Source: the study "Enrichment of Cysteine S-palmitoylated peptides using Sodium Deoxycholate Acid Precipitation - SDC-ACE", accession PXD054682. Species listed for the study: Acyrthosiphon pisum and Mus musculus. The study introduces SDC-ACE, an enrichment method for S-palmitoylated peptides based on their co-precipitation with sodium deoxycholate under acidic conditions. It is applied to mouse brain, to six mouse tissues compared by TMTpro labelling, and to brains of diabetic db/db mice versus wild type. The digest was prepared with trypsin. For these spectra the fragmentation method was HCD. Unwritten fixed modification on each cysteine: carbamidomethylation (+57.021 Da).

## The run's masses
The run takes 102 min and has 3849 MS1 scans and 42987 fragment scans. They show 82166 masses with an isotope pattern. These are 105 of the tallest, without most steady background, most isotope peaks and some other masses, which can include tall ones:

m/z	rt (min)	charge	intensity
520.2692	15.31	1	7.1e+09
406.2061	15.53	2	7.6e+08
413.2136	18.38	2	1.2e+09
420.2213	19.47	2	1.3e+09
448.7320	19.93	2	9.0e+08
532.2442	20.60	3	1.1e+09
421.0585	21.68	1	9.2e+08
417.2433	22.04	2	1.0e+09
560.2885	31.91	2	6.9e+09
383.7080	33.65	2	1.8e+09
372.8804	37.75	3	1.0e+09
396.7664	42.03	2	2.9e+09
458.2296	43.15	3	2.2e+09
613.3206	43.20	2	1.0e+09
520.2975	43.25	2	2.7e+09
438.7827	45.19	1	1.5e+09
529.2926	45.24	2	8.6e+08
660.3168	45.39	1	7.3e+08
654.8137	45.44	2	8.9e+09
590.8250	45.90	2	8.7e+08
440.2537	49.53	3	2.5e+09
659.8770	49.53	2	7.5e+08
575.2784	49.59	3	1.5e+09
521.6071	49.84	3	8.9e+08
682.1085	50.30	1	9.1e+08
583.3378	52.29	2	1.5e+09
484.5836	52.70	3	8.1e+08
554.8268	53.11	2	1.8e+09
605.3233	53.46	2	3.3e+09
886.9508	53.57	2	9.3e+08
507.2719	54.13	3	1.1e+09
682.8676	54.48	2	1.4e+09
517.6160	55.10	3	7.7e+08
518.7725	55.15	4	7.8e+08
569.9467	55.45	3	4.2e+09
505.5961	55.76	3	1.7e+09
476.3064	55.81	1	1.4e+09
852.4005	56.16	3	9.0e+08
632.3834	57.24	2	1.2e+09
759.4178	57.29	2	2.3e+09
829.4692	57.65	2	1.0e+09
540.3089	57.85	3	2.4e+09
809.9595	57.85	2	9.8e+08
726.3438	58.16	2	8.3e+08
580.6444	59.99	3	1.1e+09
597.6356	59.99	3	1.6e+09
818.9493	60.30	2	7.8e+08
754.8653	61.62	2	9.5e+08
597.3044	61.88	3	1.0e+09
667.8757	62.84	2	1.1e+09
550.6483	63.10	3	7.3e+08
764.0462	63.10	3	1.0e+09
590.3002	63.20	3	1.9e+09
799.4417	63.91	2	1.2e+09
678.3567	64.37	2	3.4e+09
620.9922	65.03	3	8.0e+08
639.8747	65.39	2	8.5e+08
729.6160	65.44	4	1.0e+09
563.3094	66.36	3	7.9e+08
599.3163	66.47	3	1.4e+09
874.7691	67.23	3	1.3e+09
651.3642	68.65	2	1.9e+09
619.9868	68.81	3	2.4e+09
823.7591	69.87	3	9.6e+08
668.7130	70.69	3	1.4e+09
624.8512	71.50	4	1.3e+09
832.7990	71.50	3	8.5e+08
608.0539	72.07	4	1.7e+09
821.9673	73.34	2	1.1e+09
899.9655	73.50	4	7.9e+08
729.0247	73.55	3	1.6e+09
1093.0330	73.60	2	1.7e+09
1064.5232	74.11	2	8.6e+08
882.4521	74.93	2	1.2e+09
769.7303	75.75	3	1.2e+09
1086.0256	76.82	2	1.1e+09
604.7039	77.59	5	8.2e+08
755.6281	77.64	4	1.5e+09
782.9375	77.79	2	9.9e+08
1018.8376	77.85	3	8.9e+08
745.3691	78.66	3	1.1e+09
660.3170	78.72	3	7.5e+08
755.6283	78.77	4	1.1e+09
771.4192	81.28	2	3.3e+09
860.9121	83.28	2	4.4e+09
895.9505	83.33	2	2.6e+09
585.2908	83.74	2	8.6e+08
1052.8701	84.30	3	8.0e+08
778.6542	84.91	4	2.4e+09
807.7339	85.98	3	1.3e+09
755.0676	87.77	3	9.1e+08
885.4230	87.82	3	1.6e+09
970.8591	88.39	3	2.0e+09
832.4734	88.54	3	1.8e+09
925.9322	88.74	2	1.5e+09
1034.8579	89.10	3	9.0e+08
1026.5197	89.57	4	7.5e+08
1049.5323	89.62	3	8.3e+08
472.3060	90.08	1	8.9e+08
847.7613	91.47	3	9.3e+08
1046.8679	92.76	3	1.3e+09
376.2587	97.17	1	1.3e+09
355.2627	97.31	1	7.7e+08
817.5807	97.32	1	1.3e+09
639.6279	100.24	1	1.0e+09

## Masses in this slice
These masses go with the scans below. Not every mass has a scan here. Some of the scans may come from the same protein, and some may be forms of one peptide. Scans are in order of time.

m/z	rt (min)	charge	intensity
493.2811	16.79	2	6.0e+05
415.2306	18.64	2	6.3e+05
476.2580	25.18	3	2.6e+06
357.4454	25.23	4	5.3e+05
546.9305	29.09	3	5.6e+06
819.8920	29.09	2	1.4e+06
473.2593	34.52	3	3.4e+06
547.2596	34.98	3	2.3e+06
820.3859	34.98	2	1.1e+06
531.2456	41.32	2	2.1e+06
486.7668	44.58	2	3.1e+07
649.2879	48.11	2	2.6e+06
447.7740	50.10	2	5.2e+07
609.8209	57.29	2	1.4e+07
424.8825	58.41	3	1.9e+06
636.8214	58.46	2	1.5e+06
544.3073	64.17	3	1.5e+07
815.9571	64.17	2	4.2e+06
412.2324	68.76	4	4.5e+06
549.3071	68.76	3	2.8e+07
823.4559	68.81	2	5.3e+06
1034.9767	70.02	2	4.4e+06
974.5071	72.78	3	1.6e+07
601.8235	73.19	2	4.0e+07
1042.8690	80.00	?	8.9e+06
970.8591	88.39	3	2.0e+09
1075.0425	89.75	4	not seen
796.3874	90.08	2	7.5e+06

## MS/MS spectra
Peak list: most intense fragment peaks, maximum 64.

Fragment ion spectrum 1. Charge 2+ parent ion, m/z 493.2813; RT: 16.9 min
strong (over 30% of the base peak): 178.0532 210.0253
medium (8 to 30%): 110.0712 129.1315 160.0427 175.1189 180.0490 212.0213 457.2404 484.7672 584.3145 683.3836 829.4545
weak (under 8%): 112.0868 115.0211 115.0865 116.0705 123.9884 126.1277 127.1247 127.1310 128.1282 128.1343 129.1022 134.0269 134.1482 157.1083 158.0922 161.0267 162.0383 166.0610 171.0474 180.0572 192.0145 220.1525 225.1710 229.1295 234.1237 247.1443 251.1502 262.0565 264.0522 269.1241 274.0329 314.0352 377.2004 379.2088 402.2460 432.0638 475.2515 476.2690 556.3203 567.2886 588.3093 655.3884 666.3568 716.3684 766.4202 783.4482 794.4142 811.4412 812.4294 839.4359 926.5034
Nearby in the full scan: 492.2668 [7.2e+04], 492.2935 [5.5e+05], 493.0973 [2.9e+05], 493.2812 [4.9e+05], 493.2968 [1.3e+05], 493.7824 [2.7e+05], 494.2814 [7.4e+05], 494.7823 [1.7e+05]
Peptide candidates:
#1 RLQGEVQR: 99%
Matched peaks: [(175.12, "y1"), (484.77, "prec-NH3^2"), (584.31, "b5"), (683.38, "b6"), (829.45, "y7"), (716.37, "y6"), (811.44, "b7"), (112.09, "immonium R-NH3"), (655.39, "a6"), (158.09, "y1-NH3"), (783.45, "a7"), (567.29, "b5-NH3"), (157.11, "y1-H2O"), (556.32, "a5"), (588.31, "y5"), (402.25, "y3"), (666.36, "b6-NH3"), (794.41, "b7-NH3"), (812.43, "y7-NH3")]

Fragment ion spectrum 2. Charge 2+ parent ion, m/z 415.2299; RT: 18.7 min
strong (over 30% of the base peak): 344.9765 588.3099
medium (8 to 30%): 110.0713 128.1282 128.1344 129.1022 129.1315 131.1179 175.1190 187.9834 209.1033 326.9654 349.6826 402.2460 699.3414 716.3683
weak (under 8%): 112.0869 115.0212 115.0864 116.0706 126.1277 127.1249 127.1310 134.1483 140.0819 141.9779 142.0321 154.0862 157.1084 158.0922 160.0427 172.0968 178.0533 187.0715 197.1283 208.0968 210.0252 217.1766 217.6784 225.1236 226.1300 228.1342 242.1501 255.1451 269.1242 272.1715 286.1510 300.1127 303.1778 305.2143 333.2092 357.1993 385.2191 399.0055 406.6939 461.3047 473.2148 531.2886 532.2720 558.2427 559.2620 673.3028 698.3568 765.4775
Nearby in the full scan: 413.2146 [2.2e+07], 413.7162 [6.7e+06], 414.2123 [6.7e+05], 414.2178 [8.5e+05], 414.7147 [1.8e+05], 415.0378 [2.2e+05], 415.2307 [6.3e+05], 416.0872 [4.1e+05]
Against scan 1, the neutral mass is about 156.10 Da lighter. The peaks in common include that scan's y1, y3, y5 and y6.
Peptide candidates:
#1 LQGEVQR: 98%
Matched peaks: [(588.31, "y5"), (175.12, "y1"), (699.34, "y6-NH3"), (716.37, "y6"), (402.25, "y3"), (349.68, "y6-H2O^2"), (286.15, "y2-NH3"), (303.18, "y2"), (112.09, "immonium R-NH3"), (158.09, "y1-NH3"), (242.15, "b2"), (225.12, "b2-NH3"), (531.29, "y4"), (698.36, "y6-H2O"), (385.22, "y3-NH3"), (157.11, "y1-H2O")]

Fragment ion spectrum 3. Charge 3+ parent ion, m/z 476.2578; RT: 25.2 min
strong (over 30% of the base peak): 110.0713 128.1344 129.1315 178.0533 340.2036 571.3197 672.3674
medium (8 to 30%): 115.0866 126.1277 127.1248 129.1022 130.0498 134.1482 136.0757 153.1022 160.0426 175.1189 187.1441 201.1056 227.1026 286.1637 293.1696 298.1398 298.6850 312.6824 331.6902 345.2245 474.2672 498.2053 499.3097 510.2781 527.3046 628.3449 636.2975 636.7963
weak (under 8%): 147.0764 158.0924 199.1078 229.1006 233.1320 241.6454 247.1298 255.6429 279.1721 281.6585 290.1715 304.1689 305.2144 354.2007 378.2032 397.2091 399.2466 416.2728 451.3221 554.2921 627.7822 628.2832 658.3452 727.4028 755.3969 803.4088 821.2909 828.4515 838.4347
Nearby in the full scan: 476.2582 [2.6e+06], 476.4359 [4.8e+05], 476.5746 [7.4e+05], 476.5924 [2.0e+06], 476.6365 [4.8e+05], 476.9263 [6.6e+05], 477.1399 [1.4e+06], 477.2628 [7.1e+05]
Peptide candidates:
#1 KRNQPMTPEAVR: 99%
Matched peaks: [(571.32, "y5"), (672.37, "y6"), (175.12, "y1"), (474.27, "y4"), (345.22, "y3"), (527.30, "b4"), (286.16, "y5^2"), (510.28, "b4-NH3"), (298.14, "internal PEA"), (312.68, "b5^2"), (499.31, "a4"), (304.17, "b5-NH3^2"), (554.29, "y5-NH3"), (255.64, "b4-NH3^2"), (803.41, "y7"), (727.40, "a6"), (158.09, "y1-NH3"), (399.25, "b3"), (755.40, "b6"), (838.43, "b7-H2O"), (378.20, "b6^2"), (397.21, "internal PEAV")]

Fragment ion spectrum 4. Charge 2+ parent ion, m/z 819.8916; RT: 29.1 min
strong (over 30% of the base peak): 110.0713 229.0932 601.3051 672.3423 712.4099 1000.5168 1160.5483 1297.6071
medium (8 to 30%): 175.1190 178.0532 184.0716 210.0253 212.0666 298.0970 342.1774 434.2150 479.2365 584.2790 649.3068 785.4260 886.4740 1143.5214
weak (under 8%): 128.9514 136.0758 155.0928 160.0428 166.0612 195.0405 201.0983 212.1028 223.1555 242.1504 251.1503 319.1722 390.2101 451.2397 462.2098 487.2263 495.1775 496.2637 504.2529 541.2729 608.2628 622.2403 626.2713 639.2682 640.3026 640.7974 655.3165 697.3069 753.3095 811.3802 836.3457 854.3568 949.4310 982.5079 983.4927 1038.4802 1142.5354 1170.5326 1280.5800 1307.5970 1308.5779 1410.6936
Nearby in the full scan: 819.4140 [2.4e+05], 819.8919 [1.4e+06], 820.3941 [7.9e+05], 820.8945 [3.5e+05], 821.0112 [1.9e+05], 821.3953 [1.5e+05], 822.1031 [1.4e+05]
Peptide candidates:
#1 NNIHCNTIAPNAGSR: 99%
Matched peaks: [(1160.55, "y11"), (110.07, "immonium H"), (1297.61, "y12"), (601.31, "y6"), (229.09, "b2"), (1000.52, "y10"), (672.34, "y7"), (649.31, "y12^2"), (785.43, "y8"), (886.47, "y9"), (212.07, "b2-NH3"), (342.18, "b3"), (479.24, "b4"), (1143.52, "y11-NH3"), (584.28, "y6-NH3"), (175.12, "y1"), (298.10, "internal HC"), (983.49, "y10-NH3"), (655.32, "y7-NH3"), (201.10, "a2"), (451.24, "a4"), (462.21, "b4-NH3"), (836.35, "b7-H2O"), (639.27, "b5"), (854.36, "b7"), (1280.58, "y12-NH3"), (319.17, "y3"), (811.38, "prec-NH3^2"), (251.15, "internal IH"), (1038.48, "b9"), (1142.54, "y11-H2O"), (640.80, "y12-NH3^2"), (753.31, "b6"), (982.51, "y10-H2O"), (949.43, "b8-H2O"), (622.24, "b5-NH3"), (504.25, "y5"), (487.23, "y5-NH3"), (212.10, "internal PN"), (390.21, "y4"), (640.30, "y12-H2O^2"), (1410.69, "y13"), (223.16, "internal IH-CO")]

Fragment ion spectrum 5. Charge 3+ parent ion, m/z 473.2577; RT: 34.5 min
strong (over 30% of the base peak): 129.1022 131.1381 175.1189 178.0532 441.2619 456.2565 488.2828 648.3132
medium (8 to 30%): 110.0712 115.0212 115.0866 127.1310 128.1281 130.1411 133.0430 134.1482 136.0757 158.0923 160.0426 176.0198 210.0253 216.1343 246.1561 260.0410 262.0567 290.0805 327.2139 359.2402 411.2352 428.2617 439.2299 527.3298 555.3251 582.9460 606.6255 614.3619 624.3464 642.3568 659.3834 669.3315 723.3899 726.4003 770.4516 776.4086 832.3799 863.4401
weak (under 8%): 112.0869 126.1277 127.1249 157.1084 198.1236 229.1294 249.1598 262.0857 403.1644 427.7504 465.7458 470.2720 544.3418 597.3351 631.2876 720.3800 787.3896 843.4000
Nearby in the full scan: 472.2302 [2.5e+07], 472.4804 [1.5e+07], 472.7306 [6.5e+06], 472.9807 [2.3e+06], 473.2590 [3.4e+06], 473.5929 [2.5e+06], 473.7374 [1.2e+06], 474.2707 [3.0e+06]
Peptide candidates:
#1 RGLEVSKCEIAR: 99%
Matched peaks: [(648.31, "y5"), (456.26, "b4"), (175.12, "y1"), (488.28, "y4"), (642.36, "b6"), (614.36, "a6"), (555.33, "b5"), (359.24, "y3"), (527.33, "a5"), (863.44, "y7"), (133.04, "immonium C(cam)"), (428.26, "a4"), (776.41, "y6"), (770.45, "b7"), (327.21, "b3"), (246.16, "y2"), (158.09, "y1-NH3"), (624.35, "b6-H2O"), (439.23, "b4-NH3"), (112.09, "immonium R-NH3"), (229.13, "y2-NH3"), (465.75, "b8^2"), (631.29, "y5-NH3"), (157.11, "y1-H2O"), (470.27, "y4-H2O"), (403.16, "internal CEI")]

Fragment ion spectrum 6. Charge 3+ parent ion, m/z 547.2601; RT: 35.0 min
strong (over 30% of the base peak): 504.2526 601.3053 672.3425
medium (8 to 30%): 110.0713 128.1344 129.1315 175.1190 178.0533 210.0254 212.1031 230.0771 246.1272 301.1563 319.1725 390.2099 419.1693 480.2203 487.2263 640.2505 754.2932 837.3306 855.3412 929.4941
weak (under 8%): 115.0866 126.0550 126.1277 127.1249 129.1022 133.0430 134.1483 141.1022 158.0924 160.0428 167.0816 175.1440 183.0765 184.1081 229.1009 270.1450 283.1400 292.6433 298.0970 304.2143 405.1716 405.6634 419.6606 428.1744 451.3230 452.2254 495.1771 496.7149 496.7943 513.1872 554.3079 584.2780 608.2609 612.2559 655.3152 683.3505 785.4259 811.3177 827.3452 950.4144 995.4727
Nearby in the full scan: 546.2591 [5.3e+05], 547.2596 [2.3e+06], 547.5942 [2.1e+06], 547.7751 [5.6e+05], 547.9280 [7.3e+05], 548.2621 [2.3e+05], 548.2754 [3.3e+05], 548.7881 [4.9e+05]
Against scan 4, the neutral mass is about 0.99 Da heavier. Recurring here: that scan's y1, y3, y4, y5, y6, y7 and y8. Moved by the same mass: that scan's b2 to 230.08, b4 to 480.22, b5 to 640.25, b6 to 754.29, b7 to 855.34.
Peptide candidates:
#1 N[Deamidated]NIHCNTIAPNAGSR: 75%
#2 NN[Deamidated]IHCNTIAPNAGSR: 25%
Same sequence; the site is what is uncertain.
Matched peaks (best match): [(601.31, "y6"), (672.34, "y7"), (504.25, "y5"), (837.33, "b7-H2O"), (855.34, "b7"), (301.16, "y6^2"), (110.07, "immonium H"), (175.12, "y1"), (390.21, "y4"), (754.29, "b6"), (480.22, "b4"), (487.23, "y5-NH3"), (212.10, "internal PN"), (640.25, "b5"), (230.08, "b2"), (419.17, "b7-H2O^2"), (319.17, "y3"), (785.43, "y8"), (428.17, "b7^2"), (584.28, "y6-NH3"), (292.64, "y6-NH3^2"), (158.09, "y1-NH3"), (133.04, "immonium C(cam)"), (283.14, "internal APN"), (655.32, "y7-NH3"), (452.23, "a4"), (298.10, "internal HC"), (950.41, "b8-H2O"), (827.35, "a7"), (419.66, "b7-NH3^2"), (184.11, "internal PN-CO"), (612.26, "a5"), (513.19, "internal HCNT")]

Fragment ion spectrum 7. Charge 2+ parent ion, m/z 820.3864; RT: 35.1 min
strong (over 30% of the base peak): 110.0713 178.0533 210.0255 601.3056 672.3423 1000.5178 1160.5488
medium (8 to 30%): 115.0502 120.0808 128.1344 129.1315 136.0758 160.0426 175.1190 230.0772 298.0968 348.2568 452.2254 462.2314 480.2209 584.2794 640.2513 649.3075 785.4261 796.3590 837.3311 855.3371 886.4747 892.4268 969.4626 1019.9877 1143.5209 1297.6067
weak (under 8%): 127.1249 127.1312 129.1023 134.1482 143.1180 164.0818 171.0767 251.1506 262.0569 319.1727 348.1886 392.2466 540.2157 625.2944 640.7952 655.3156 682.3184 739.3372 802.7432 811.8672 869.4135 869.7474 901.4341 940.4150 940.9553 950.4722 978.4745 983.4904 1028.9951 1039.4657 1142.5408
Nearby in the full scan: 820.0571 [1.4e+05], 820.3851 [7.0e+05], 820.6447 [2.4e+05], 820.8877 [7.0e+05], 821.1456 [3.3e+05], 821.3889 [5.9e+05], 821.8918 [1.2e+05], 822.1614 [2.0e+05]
Compared with scan 4, this peptide measures about 0.99 Da heavier. The peaks in common include that scan's y6, y7, y8, y9, y10, y11, y12 and y12^2. Moved by the same mass: that scan's b2 to 230.08, b4 to 480.22, b5 to 640.25, b7 to 855.34, b9 to 1039.47.
Peptide candidates:
#1 NN[Deamidated]IHCNTIAPNAGSR: 50%
#2 N[Deamidated]NIHCNTIAPNAGSR: 50%
Same sequence; the site is what is uncertain.
Matched peaks (best match): [(1160.55, "y11"), (110.07, "immonium H"), (1000.52, "y10"), (672.34, "y7"), (601.31, "y6"), (649.31, "y12^2"), (230.08, "b2"), (1297.61, "y12"), (785.43, "y8"), (886.47, "y9"), (175.12, "y1"), (480.22, "b4"), (855.34, "b7"), (298.10, "internal HC"), (1143.52, "y11-NH3"), (452.23, "a4"), (584.28, "y6-NH3"), (640.25, "b5"), (837.33, "b7-H2O"), (983.49, "y10-NH3"), (811.87, "prec-NH3^2"), (251.15, "internal IH"), (1142.54, "y11-H2O"), (640.80, "y12-NH3^2"), (1039.47, "b9"), (319.17, "y3"), (655.32, "y7-NH3")]

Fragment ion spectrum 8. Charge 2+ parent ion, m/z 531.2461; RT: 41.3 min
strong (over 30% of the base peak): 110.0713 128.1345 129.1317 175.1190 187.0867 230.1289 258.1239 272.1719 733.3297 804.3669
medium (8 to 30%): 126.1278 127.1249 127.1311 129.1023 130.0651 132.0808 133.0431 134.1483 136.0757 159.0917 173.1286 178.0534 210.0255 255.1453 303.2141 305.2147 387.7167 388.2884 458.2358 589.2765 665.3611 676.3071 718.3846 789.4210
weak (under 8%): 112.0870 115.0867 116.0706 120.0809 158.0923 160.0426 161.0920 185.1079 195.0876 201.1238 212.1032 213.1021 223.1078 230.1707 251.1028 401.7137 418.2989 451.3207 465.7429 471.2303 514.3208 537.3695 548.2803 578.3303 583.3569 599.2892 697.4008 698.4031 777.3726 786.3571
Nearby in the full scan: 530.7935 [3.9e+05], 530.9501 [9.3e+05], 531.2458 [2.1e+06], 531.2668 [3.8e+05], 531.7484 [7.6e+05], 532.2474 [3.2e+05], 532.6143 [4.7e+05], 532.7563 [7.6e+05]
Peptide candidates:
#1 AWAGSMGEPR: 99%
Matched peaks: [(804.37, "y8"), (733.33, "y7"), (272.17, "y2"), (175.12, "y1"), (230.13, "a2"), (258.12, "b2"), (255.15, "y2-NH3"), (159.09, "immonium W"), (676.31, "y6"), (458.24, "y4"), (589.28, "y5"), (158.09, "y1-NH3"), (112.09, "immonium R-NH3"), (786.36, "y8-H2O")]

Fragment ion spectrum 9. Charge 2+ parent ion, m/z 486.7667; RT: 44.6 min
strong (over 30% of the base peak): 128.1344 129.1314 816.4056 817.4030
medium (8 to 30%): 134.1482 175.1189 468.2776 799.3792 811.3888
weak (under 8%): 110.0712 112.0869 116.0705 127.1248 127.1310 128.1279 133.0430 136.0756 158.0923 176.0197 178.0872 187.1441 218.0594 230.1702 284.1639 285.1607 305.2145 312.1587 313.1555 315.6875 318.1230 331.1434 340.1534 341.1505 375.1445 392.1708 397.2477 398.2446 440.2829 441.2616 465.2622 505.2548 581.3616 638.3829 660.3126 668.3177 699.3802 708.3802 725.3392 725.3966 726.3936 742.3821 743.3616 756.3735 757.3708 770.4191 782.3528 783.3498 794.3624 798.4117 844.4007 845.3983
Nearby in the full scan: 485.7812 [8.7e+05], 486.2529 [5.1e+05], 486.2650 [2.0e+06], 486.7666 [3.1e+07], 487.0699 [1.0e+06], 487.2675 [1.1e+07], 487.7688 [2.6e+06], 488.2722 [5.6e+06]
Peptide candidates:
#1 PKLELGCR: 35%
Matched peaks: [(175.12, "y1"), (468.28, "b4"), (638.38, "b6"), (581.36, "b5"), (375.14, "y3-NH3"), (133.04, "immonium C(cam)"), (158.09, "y1-NH3"), (318.12, "y2-NH3"), (112.09, "immonium R-NH3"), (440.28, "a4"), (505.25, "y4"), (770.42, "a7"), (392.17, "y3"), (798.41, "b7")]

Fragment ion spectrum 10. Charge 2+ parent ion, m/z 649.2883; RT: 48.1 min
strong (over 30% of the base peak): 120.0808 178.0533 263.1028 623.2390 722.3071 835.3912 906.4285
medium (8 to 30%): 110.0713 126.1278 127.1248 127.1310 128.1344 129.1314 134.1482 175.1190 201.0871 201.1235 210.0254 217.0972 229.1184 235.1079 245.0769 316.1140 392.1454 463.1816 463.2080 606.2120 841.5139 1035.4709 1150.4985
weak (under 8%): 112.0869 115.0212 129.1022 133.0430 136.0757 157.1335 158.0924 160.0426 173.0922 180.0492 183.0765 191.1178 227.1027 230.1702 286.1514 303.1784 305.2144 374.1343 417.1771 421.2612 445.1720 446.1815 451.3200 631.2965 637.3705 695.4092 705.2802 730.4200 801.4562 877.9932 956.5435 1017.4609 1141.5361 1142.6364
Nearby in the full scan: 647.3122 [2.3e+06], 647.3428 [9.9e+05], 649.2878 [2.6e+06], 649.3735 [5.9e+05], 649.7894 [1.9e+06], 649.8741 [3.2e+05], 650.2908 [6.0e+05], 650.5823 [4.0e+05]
Peptide candidates:
#1 FDEAIVCCQR: 99%
Matched peaks: [(722.31, "y5"), (120.08, "immonium F"), (835.39, "y6"), (623.24, "y4"), (263.10, "b2"), (906.43, "y7"), (235.11, "a2"), (1035.47, "y8"), (175.12, "y1"), (392.15, "b3"), (316.11, "internal DEA"), (1150.50, "y9"), (245.08, "internal DE"), (463.18, "b4"), (201.09, "internal EA"), (606.21, "y4-NH3"), (463.21, "y3"), (446.18, "y3-NH3"), (133.04, "immonium C(cam)"), (705.28, "y5-NH3"), (286.15, "y2-NH3"), (1017.46, "y8-H2O"), (303.18, "y2"), (173.09, "internal EA-CO"), (158.09, "y1-NH3"), (445.17, "b4-H2O"), (112.09, "immonium R-NH3"), (183.08, "internal EA-H2O"), (374.13, "b3-H2O")]

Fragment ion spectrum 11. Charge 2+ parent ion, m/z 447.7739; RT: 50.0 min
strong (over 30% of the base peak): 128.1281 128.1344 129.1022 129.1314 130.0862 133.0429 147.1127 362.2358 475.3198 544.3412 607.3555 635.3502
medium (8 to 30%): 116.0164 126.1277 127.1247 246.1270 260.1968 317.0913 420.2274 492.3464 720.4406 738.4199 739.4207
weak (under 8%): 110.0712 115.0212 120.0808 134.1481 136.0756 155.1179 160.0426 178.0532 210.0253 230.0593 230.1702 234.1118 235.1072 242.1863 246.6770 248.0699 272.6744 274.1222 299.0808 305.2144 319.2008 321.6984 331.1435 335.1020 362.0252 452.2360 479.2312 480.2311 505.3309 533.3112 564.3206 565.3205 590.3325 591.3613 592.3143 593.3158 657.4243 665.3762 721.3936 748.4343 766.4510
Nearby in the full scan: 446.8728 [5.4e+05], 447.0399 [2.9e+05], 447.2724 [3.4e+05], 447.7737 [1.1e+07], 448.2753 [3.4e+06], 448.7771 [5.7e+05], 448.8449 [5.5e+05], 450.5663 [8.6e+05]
Peptide candidates: no confident match

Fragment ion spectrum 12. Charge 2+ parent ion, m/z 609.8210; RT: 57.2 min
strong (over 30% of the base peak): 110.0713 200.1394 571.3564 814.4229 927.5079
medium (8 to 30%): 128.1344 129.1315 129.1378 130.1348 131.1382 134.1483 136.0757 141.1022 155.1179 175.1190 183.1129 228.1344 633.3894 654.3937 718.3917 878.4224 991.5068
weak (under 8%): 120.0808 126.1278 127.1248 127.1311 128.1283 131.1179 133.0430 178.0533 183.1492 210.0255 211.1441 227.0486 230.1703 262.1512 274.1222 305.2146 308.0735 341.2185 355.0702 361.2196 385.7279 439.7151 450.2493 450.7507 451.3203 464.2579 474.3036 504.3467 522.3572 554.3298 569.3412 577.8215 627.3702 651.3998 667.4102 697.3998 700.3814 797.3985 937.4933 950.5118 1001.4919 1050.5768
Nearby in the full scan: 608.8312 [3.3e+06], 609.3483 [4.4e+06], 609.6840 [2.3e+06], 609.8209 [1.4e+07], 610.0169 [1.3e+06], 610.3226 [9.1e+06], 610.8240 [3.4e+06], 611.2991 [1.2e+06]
Peptide candidates:
#1 NILCM[Oxidation]PIVSR: 99%
Matched peaks: [(200.14, "a2"), (927.51, "y8-CH4SO"), (814.42, "y7-CH4SO"), (571.36, "y5"), (228.13, "b2"), (654.39, "y6-CH4SO"), (878.42, "y7"), (991.51, "y8"), (718.39, "y6"), (175.12, "y1"), (341.22, "b3"), (262.15, "y2"), (361.22, "y3"), (554.33, "y5-NH3"), (133.04, "immonium C(cam)"), (577.82, "prec-CH4SO^2"), (474.30, "y4"), (439.72, "y7^2"), (700.38, "y6-H2O")]

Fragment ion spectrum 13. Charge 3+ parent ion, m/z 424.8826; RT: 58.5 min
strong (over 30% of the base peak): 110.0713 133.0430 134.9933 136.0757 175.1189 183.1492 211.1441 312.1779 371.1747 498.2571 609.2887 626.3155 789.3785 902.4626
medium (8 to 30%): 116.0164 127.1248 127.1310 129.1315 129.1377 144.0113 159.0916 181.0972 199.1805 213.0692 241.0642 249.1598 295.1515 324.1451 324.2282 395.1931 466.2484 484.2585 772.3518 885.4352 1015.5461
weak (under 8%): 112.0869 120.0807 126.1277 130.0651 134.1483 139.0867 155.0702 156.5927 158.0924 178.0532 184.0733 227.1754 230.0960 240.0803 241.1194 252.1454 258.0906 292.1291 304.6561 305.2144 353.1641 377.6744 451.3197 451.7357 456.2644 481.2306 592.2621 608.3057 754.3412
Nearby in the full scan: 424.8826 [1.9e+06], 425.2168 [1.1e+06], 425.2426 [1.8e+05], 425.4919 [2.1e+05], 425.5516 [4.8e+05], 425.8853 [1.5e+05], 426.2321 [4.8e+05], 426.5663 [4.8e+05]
Peptide candidates:
#1 CPLLYQWHR: 99%
Matched peaks: [(136.08, "immonium Y"), (175.12, "y1"), (789.38, "y5"), (498.26, "y3"), (133.04, "a1"), (371.17, "b3"), (626.32, "y4"), (183.15, "internal PL-CO"), (902.46, "y6"), (312.18, "y2"), (110.07, "immonium H"), (211.14, "internal PL"), (609.29, "y4-NH3"), (159.09, "immonium W"), (199.18, "internal LL-CO"), (484.26, "b4"), (772.35, "y5-NH3"), (324.23, "internal PLL"), (1015.55, "y7"), (295.15, "y2-NH3"), (466.25, "b4-H2O"), (885.44, "y6-NH3"), (395.19, "y5^2"), (324.15, "internal WH"), (227.18, "internal LL"), (353.16, "b3-H2O"), (292.13, "internal YQ"), (481.23, "y3-NH3"), (158.09, "y1-NH3"), (456.26, "a4"), (241.12, "y3-NH3^2"), (156.59, "y2^2"), (230.10, "a2"), (451.74, "y6^2"), (258.09, "b2"), (112.09, "immonium R-NH3"), (608.31, "y4-H2O"), (240.08, "b2-H2O")]

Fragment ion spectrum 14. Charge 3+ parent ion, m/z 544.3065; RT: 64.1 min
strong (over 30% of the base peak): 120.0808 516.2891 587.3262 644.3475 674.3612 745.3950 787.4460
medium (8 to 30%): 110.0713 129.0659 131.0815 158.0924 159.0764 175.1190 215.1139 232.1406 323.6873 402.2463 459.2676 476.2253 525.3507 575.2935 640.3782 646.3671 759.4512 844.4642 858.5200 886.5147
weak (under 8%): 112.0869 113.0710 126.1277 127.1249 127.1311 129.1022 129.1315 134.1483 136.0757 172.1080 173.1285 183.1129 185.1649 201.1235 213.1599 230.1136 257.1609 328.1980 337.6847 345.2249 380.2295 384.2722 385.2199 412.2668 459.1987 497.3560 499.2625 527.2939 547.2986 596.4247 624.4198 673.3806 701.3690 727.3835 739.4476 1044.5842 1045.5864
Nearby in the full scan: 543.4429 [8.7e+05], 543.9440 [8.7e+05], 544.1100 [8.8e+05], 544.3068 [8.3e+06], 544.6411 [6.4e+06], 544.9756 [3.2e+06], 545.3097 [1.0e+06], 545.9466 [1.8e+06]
Peptide candidates:
#1 FDGRVVLVTGAGGGLGR: 99%
Matched peaks: [(516.29, "y6"), (644.35, "y8"), (787.45, "b7"), (745.40, "y9"), (674.36, "b6"), (120.08, "immonium F"), (587.33, "y7"), (759.45, "a7"), (459.27, "y5"), (159.08, "internal TG"), (886.51, "b8"), (175.12, "y1"), (858.52, "a8"), (646.37, "a6"), (575.29, "b5"), (402.25, "y4"), (129.07, "internal GA"), (476.23, "b4"), (215.11, "y2-NH3"), (158.09, "y1-NH3"), (844.46, "y10"), (232.14, "y2"), (131.08, "internal TG-CO"), (185.16, "internal VL-CO"), (328.20, "y3-NH3"), (385.22, "y4-NH3"), (1045.59, "b10 isotope"), (412.27, "internal GRVV"), (547.30, "a5"), (1044.58, "b10"), (499.26, "y6-NH3"), (112.09, "immonium R-NH3"), (173.13, "internal VT-CO"), (201.12, "internal VT"), (230.11, "internal TGA"), (213.16, "internal VL"), (183.11, "internal VT-H2O"), (727.38, "y9-H2O"), (345.22, "y3"), (459.20, "b4-NH3"), (337.68, "b6^2")]

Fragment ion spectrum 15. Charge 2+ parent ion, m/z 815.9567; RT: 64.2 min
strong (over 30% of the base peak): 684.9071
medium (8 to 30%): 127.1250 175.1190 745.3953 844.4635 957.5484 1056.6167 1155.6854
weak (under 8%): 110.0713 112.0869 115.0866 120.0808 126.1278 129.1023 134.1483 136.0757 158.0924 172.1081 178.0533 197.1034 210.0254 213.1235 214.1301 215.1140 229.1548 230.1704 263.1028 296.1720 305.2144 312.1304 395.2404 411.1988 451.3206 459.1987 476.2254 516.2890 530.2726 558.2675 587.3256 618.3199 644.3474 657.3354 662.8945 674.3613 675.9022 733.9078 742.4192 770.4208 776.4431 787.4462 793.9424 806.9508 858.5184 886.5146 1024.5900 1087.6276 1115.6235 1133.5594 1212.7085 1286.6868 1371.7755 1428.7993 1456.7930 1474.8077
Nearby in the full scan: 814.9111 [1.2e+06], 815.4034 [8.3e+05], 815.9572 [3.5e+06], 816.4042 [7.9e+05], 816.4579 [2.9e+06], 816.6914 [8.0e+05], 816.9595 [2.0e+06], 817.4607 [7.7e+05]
Same neutral mass as scan 14, at another charge and at about the same time. Shared peaks include scan 14's b7, b8, y1, y6, y7, y8, y9 and y10.
Peptide candidates:
#1 FDGRVVLVTGAGGGLGR: 99%
Matched peaks: [(684.91, "y15^2"), (957.55, "y11"), (1056.62, "y12"), (745.40, "y9"), (844.46, "y10"), (1155.69, "y13"), (175.12, "y1"), (459.20, "b4-NH3"), (644.35, "y8"), (120.08, "immonium F"), (476.23, "b4"), (1286.69, "b14"), (806.95, "prec-H2O^2"), (886.51, "b8"), (558.27, "b5-NH3"), (158.09, "y1-NH3"), (112.09, "immonium R-NH3"), (787.45, "b7"), (215.11, "y2-NH3"), (1456.79, "b16"), (263.10, "b2"), (675.90, "y15-H2O^2"), (674.36, "b6"), (1087.63, "a11"), (214.13, "y2-H2O"), (657.34, "b6-NH3"), (516.29, "y6"), (1115.62, "b11"), (858.52, "a8"), (770.42, "b7-NH3"), (742.42, "y16^2"), (587.33, "y7"), (733.91, "y16-NH3^2"), (1428.80, "a16")]

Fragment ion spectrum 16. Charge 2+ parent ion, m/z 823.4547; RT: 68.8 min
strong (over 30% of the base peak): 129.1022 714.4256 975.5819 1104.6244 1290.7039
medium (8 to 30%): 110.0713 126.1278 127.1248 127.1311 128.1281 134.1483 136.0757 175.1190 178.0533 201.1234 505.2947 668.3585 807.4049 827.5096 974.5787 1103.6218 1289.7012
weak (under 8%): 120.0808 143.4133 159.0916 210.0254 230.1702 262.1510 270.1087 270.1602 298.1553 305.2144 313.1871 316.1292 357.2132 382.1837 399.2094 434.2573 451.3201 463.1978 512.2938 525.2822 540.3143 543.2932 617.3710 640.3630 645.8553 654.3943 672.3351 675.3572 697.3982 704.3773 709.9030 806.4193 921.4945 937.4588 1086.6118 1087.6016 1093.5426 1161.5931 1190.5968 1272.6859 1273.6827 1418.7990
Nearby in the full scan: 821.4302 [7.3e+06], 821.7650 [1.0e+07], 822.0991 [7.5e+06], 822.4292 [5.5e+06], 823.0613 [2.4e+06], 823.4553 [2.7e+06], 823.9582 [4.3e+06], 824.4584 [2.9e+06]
Peptide candidates:
#1 DIKWEFIPSKNLR: 99%
Matched peaks: [(714.43, "y6"), (1103.62, "y9"), (974.58, "y8"), (1289.70, "y10"), (201.12, "a2"), (175.12, "y1"), (827.51, "y7"), (697.40, "y6-NH3"), (120.08, "immonium F"), (543.29, "b4"), (463.20, "internal WEF"), (159.09, "immonium W"), (313.19, "internal PSK"), (672.34, "b5"), (540.31, "internal PSKNL"), (617.37, "y5"), (525.28, "b4-H2O"), (357.21, "b3")]

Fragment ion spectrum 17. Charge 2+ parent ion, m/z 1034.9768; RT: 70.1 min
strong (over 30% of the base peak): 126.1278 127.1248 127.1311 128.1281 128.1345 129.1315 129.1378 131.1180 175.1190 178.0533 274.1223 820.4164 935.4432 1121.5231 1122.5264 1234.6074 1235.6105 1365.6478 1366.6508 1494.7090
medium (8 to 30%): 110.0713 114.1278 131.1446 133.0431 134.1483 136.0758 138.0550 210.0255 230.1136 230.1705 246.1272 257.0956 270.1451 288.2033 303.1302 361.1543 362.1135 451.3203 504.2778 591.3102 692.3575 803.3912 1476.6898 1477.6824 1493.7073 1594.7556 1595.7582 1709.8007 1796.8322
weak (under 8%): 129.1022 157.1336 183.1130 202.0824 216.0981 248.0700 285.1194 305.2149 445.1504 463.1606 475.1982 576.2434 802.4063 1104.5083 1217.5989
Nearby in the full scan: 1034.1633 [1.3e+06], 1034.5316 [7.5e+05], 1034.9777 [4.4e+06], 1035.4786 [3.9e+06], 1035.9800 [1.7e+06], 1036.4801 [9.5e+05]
Peptide candidates:
#1 LCSNTQMLWDQTSSEIR: 99%
Matched peaks: [(1122.53, "y9 isotope"), (1121.52, "y9"), (935.44, "y8"), (820.42, "y7"), (1234.61, "y10"), (175.12, "y1"), (1365.65, "y11"), (274.12, "b2"), (288.20, "y2"), (692.36, "y6"), (591.31, "y5"), (1477.68, "y12-NH3 isotope"), (803.39, "y7-NH3"), (133.04, "immonium C(cam)"), (1476.69, "y12-NH3"), (361.15, "b3"), (303.13, "internal SNT"), (504.28, "y4"), (1493.71, "y12"), (246.13, "a2"), (1594.76, "y13"), (362.11, "internal CSN"), (475.20, "b4"), (802.41, "y7-H2O"), (463.16, "internal CSNT"), (576.24, "b5"), (285.12, "internal SNT-H2O")]

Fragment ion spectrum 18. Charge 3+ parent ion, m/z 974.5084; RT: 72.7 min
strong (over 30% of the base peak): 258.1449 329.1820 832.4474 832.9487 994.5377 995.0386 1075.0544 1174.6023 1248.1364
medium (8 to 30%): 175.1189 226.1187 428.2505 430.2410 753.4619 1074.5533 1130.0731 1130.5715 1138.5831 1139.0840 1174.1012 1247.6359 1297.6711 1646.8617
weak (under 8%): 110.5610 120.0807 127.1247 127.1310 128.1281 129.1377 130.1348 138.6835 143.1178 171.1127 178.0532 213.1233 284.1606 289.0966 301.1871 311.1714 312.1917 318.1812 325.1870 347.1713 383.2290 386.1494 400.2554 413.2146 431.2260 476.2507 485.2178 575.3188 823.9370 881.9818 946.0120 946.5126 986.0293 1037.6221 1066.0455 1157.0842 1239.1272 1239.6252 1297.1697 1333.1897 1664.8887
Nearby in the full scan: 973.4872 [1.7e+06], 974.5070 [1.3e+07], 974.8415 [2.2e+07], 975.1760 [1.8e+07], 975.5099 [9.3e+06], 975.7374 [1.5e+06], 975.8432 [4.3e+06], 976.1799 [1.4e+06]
Peptide candidates:
#1 SGLAVFAQCPQVPASQNEQRPLLPASR: 99%
Matched peaks: [(995.04, "y18^2 isotope"), (994.54, "y18^2"), (1174.60, "y21^2 isotope"), (1075.05, "y19^2 isotope"), (832.95, "y15^2 isotope"), (832.45, "y15^2"), (258.14, "b3"), (329.18, "b4"), (1139.08, "y20^2 isotope"), (1074.55, "y19^2"), (1130.57, "y20-NH3^2 isotope"), (1247.64, "y22^2"), (1174.10, "y21^2"), (226.12, "internal PQ"), (753.46, "y7"), (1130.07, "y20-NH3^2"), (1646.86, "y15-NH3"), (1138.58, "y20^2"), (430.24, "y4"), (175.12, "y1"), (428.25, "b5"), (1239.63, "y22-NH3^2 isotope"), (120.08, "immonium F"), (386.15, "internal QCP"), (325.19, "internal PQV"), (400.26, "a5"), (986.03, "y18-NH3^2"), (881.98, "y16^2"), (1066.05, "y19-NH3^2"), (1037.62, "y9"), (311.17, "b4-H2O"), (823.94, "y15-NH3^2"), (946.51, "y17^2 isotope"), (347.17, "internal FAQ"), (301.19, "a4"), (413.21, "y4-NH3"), (1239.13, "y22-NH3^2"), (485.22, "internal CPQV"), (1297.17, "y23^2"), (575.32, "b6"), (171.11, "internal GL"), (143.12, "internal GL-CO"), (946.01, "y17^2"), (318.18, "internal AVF"), (289.10, "internal QC")]

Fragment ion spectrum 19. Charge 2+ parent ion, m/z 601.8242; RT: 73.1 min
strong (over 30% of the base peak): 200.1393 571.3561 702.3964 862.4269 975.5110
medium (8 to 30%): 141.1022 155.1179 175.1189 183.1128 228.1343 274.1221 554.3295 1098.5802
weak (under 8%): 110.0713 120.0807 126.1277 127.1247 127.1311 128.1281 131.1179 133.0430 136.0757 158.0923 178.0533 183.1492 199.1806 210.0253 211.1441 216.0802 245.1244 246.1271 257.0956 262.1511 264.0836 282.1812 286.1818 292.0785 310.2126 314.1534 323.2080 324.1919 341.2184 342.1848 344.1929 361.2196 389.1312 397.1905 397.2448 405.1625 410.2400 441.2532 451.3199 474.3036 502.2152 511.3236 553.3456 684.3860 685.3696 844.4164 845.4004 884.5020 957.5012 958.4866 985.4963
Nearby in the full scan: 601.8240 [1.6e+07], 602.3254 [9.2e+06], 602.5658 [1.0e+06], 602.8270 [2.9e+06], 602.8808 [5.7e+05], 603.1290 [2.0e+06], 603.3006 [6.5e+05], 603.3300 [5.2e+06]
Relative to scan 12, the neutral mass is about 15.99 Da lighter. Recurring here: scan 12's b2, b3, y1, y2, y3, y4 and y5. Shifted by that mass: that scan's y6 to 702.40, y7 to 862.43, y8 to 975.51.
Peptide candidates:
#1 NILCMPIVSR: 99%
Matched peaks: [(200.14, "a2"), (975.51, "y8"), (862.43, "y7"), (571.36, "y5"), (702.40, "y6"), (228.13, "b2"), (175.12, "y1"), (274.12, "internal LC"), (554.33, "y5-NH3"), (341.22, "b3"), (211.14, "internal PI"), (183.15, "internal PI-CO"), (310.21, "internal PIV"), (262.15, "y2"), (292.08, "internal CM"), (361.22, "y3"), (502.22, "internal LCMP"), (344.19, "y3-NH3"), (342.18, "internal MPI"), (133.04, "immonium C(cam)"), (845.40, "y7-NH3"), (685.37, "y6-NH3"), (264.08, "internal CM-CO"), (246.13, "internal LC-CO"), (844.42, "y7-H2O"), (474.30, "y4"), (957.50, "y8-H2O"), (405.16, "internal LCM"), (389.13, "internal CMP"), (245.12, "y2-NH3"), (158.09, "y1-NH3"), (286.18, "y5^2"), (323.21, "b3-H2O"), (397.24, "internal PIVS"), (958.49, "y8-NH3"), (324.19, "b3-NH3"), (684.39, "y6-H2O"), (553.35, "y5-H2O"), (441.25, "internal MPIV")]

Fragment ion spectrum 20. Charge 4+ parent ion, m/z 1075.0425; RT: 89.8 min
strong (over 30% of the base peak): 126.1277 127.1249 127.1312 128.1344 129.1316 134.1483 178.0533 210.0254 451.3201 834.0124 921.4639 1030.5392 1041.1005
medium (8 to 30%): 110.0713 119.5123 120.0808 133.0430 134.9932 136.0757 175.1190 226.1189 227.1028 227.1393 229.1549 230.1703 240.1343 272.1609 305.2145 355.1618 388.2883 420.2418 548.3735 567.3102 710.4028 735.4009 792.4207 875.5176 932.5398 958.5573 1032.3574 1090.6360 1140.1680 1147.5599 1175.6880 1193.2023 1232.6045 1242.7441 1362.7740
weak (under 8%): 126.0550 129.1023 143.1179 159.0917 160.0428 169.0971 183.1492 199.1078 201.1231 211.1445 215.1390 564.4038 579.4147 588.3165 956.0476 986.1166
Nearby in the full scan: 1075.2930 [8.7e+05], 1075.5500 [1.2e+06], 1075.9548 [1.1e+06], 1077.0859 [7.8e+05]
Peptide candidates: unassigned

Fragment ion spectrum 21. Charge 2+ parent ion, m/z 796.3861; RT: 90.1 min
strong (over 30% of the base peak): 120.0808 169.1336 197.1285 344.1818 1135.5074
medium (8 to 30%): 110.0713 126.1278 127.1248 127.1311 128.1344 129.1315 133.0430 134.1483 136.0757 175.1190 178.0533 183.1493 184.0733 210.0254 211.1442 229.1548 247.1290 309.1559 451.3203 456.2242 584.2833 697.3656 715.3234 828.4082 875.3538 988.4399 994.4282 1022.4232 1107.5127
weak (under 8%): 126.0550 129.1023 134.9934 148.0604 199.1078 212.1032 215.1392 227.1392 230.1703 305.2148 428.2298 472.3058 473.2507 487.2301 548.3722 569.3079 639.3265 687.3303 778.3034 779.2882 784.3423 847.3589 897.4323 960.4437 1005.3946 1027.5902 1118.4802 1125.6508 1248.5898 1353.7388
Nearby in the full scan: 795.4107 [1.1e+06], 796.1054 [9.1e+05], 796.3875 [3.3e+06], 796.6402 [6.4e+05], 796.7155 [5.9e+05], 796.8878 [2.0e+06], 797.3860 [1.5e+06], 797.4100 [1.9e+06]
Peptide candidates:
#1 IPPNFQMCFIPVE: 99%
Matched peaks: [(344.18, "y3"), (120.08, "immonium F"), (1135.51, "b9"), (584.28, "internal PPNFQ"), (247.13, "y2"), (1107.51, "a9"), (715.32, "internal PPNFQM"), (828.41, "b7"), (988.44, "b8"), (456.22, "internal PPNF"), (133.04, "immonium C(cam)"), (183.15, "a2"), (697.37, "b6"), (211.14, "b2"), (309.16, "internal PPN"), (148.06, "y1"), (487.23, "internal PNFQ"), (1118.48, "b9-NH3"), (1248.59, "b10"), (778.30, "internal PNFQMC"), (960.44, "a8"), (569.31, "b5")]

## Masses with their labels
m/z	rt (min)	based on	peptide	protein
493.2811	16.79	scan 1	RLQGEVQR	Vapb
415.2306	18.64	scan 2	LQGEVQR	Vapb
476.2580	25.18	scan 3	KRNQPMTPEAVR	Hsd17b4
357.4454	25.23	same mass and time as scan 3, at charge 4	KRNQPMTPEAVR	Hsd17b4
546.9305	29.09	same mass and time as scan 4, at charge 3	NNIHCNTIAPNAGSR	Hsd17b4
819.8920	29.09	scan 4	NNIHCNTIAPNAGSR	Hsd17b4
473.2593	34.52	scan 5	RGLEVSKCEIAR	Coro1b
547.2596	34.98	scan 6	N[Deamidated]NIHCNTIAPNAGSR (site uncertain)	Hsd17b4
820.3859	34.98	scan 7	NN[Deamidated]IHCNTIAPNAGSR (site uncertain)	Hsd17b4
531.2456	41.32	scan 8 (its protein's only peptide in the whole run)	AWAGSMGEPR	Nat14 (rests on one peptide)
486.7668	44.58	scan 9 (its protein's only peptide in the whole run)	PKLELGCR (only a guess)	Dynactin subunit 1 (A0A8R2D484), if the peptide is right (rests on one peptide)
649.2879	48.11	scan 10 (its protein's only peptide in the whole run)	FDEAIVCCQR	Gpsm2 (or a close relative) (rests on one peptide)
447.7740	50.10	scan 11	unassigned	-
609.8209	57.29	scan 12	NILCM[Oxidation]PIVSR	Pde10a
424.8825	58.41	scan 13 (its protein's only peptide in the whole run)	CPLLYQWHR	Lancl2 (rests on one peptide)
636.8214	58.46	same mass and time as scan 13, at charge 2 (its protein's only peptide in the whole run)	CPLLYQWHR	Lancl2 (rests on one peptide)
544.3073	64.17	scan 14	FDGRVVLVTGAGGGLGR	Hsd17b4
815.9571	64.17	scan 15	FDGRVVLVTGAGGGLGR	Hsd17b4
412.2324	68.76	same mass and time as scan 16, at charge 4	DIKWEFIPSKNLR	Atp6v1a
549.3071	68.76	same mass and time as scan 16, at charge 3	DIKWEFIPSKNLR	Atp6v1a
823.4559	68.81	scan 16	DIKWEFIPSKNLR	Atp6v1a
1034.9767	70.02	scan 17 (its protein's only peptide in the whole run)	LCSNTQMLWDQTSSEIR	Rdh16 (rests on one peptide)
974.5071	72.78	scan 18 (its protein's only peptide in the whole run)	SGLAVFAQCPQVPASQNEQRPLLPASR	Snph (rests on one peptide)
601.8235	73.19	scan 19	NILCMPIVSR	Pde10a
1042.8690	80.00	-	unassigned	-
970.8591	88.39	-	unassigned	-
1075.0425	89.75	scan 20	unassigned	-
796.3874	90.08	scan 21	IPPNFQMCFIPVE	Cyp2c40

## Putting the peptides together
- Scans 1 and 2: 2 peptides of Vesicle-associated membrane protein-associated protein B (Vapb, Q9QY76). These scans cover residues 175-182 of its 243 residues.
- Scans 3, 4, 6, 7, 14 and 15: 3 peptides of Peroxisomal multifunctional enzyme type 2 (Hsd17b4, P51660). These scans cover residues 7-23, 185-199 and 259-270 of its 735 residues.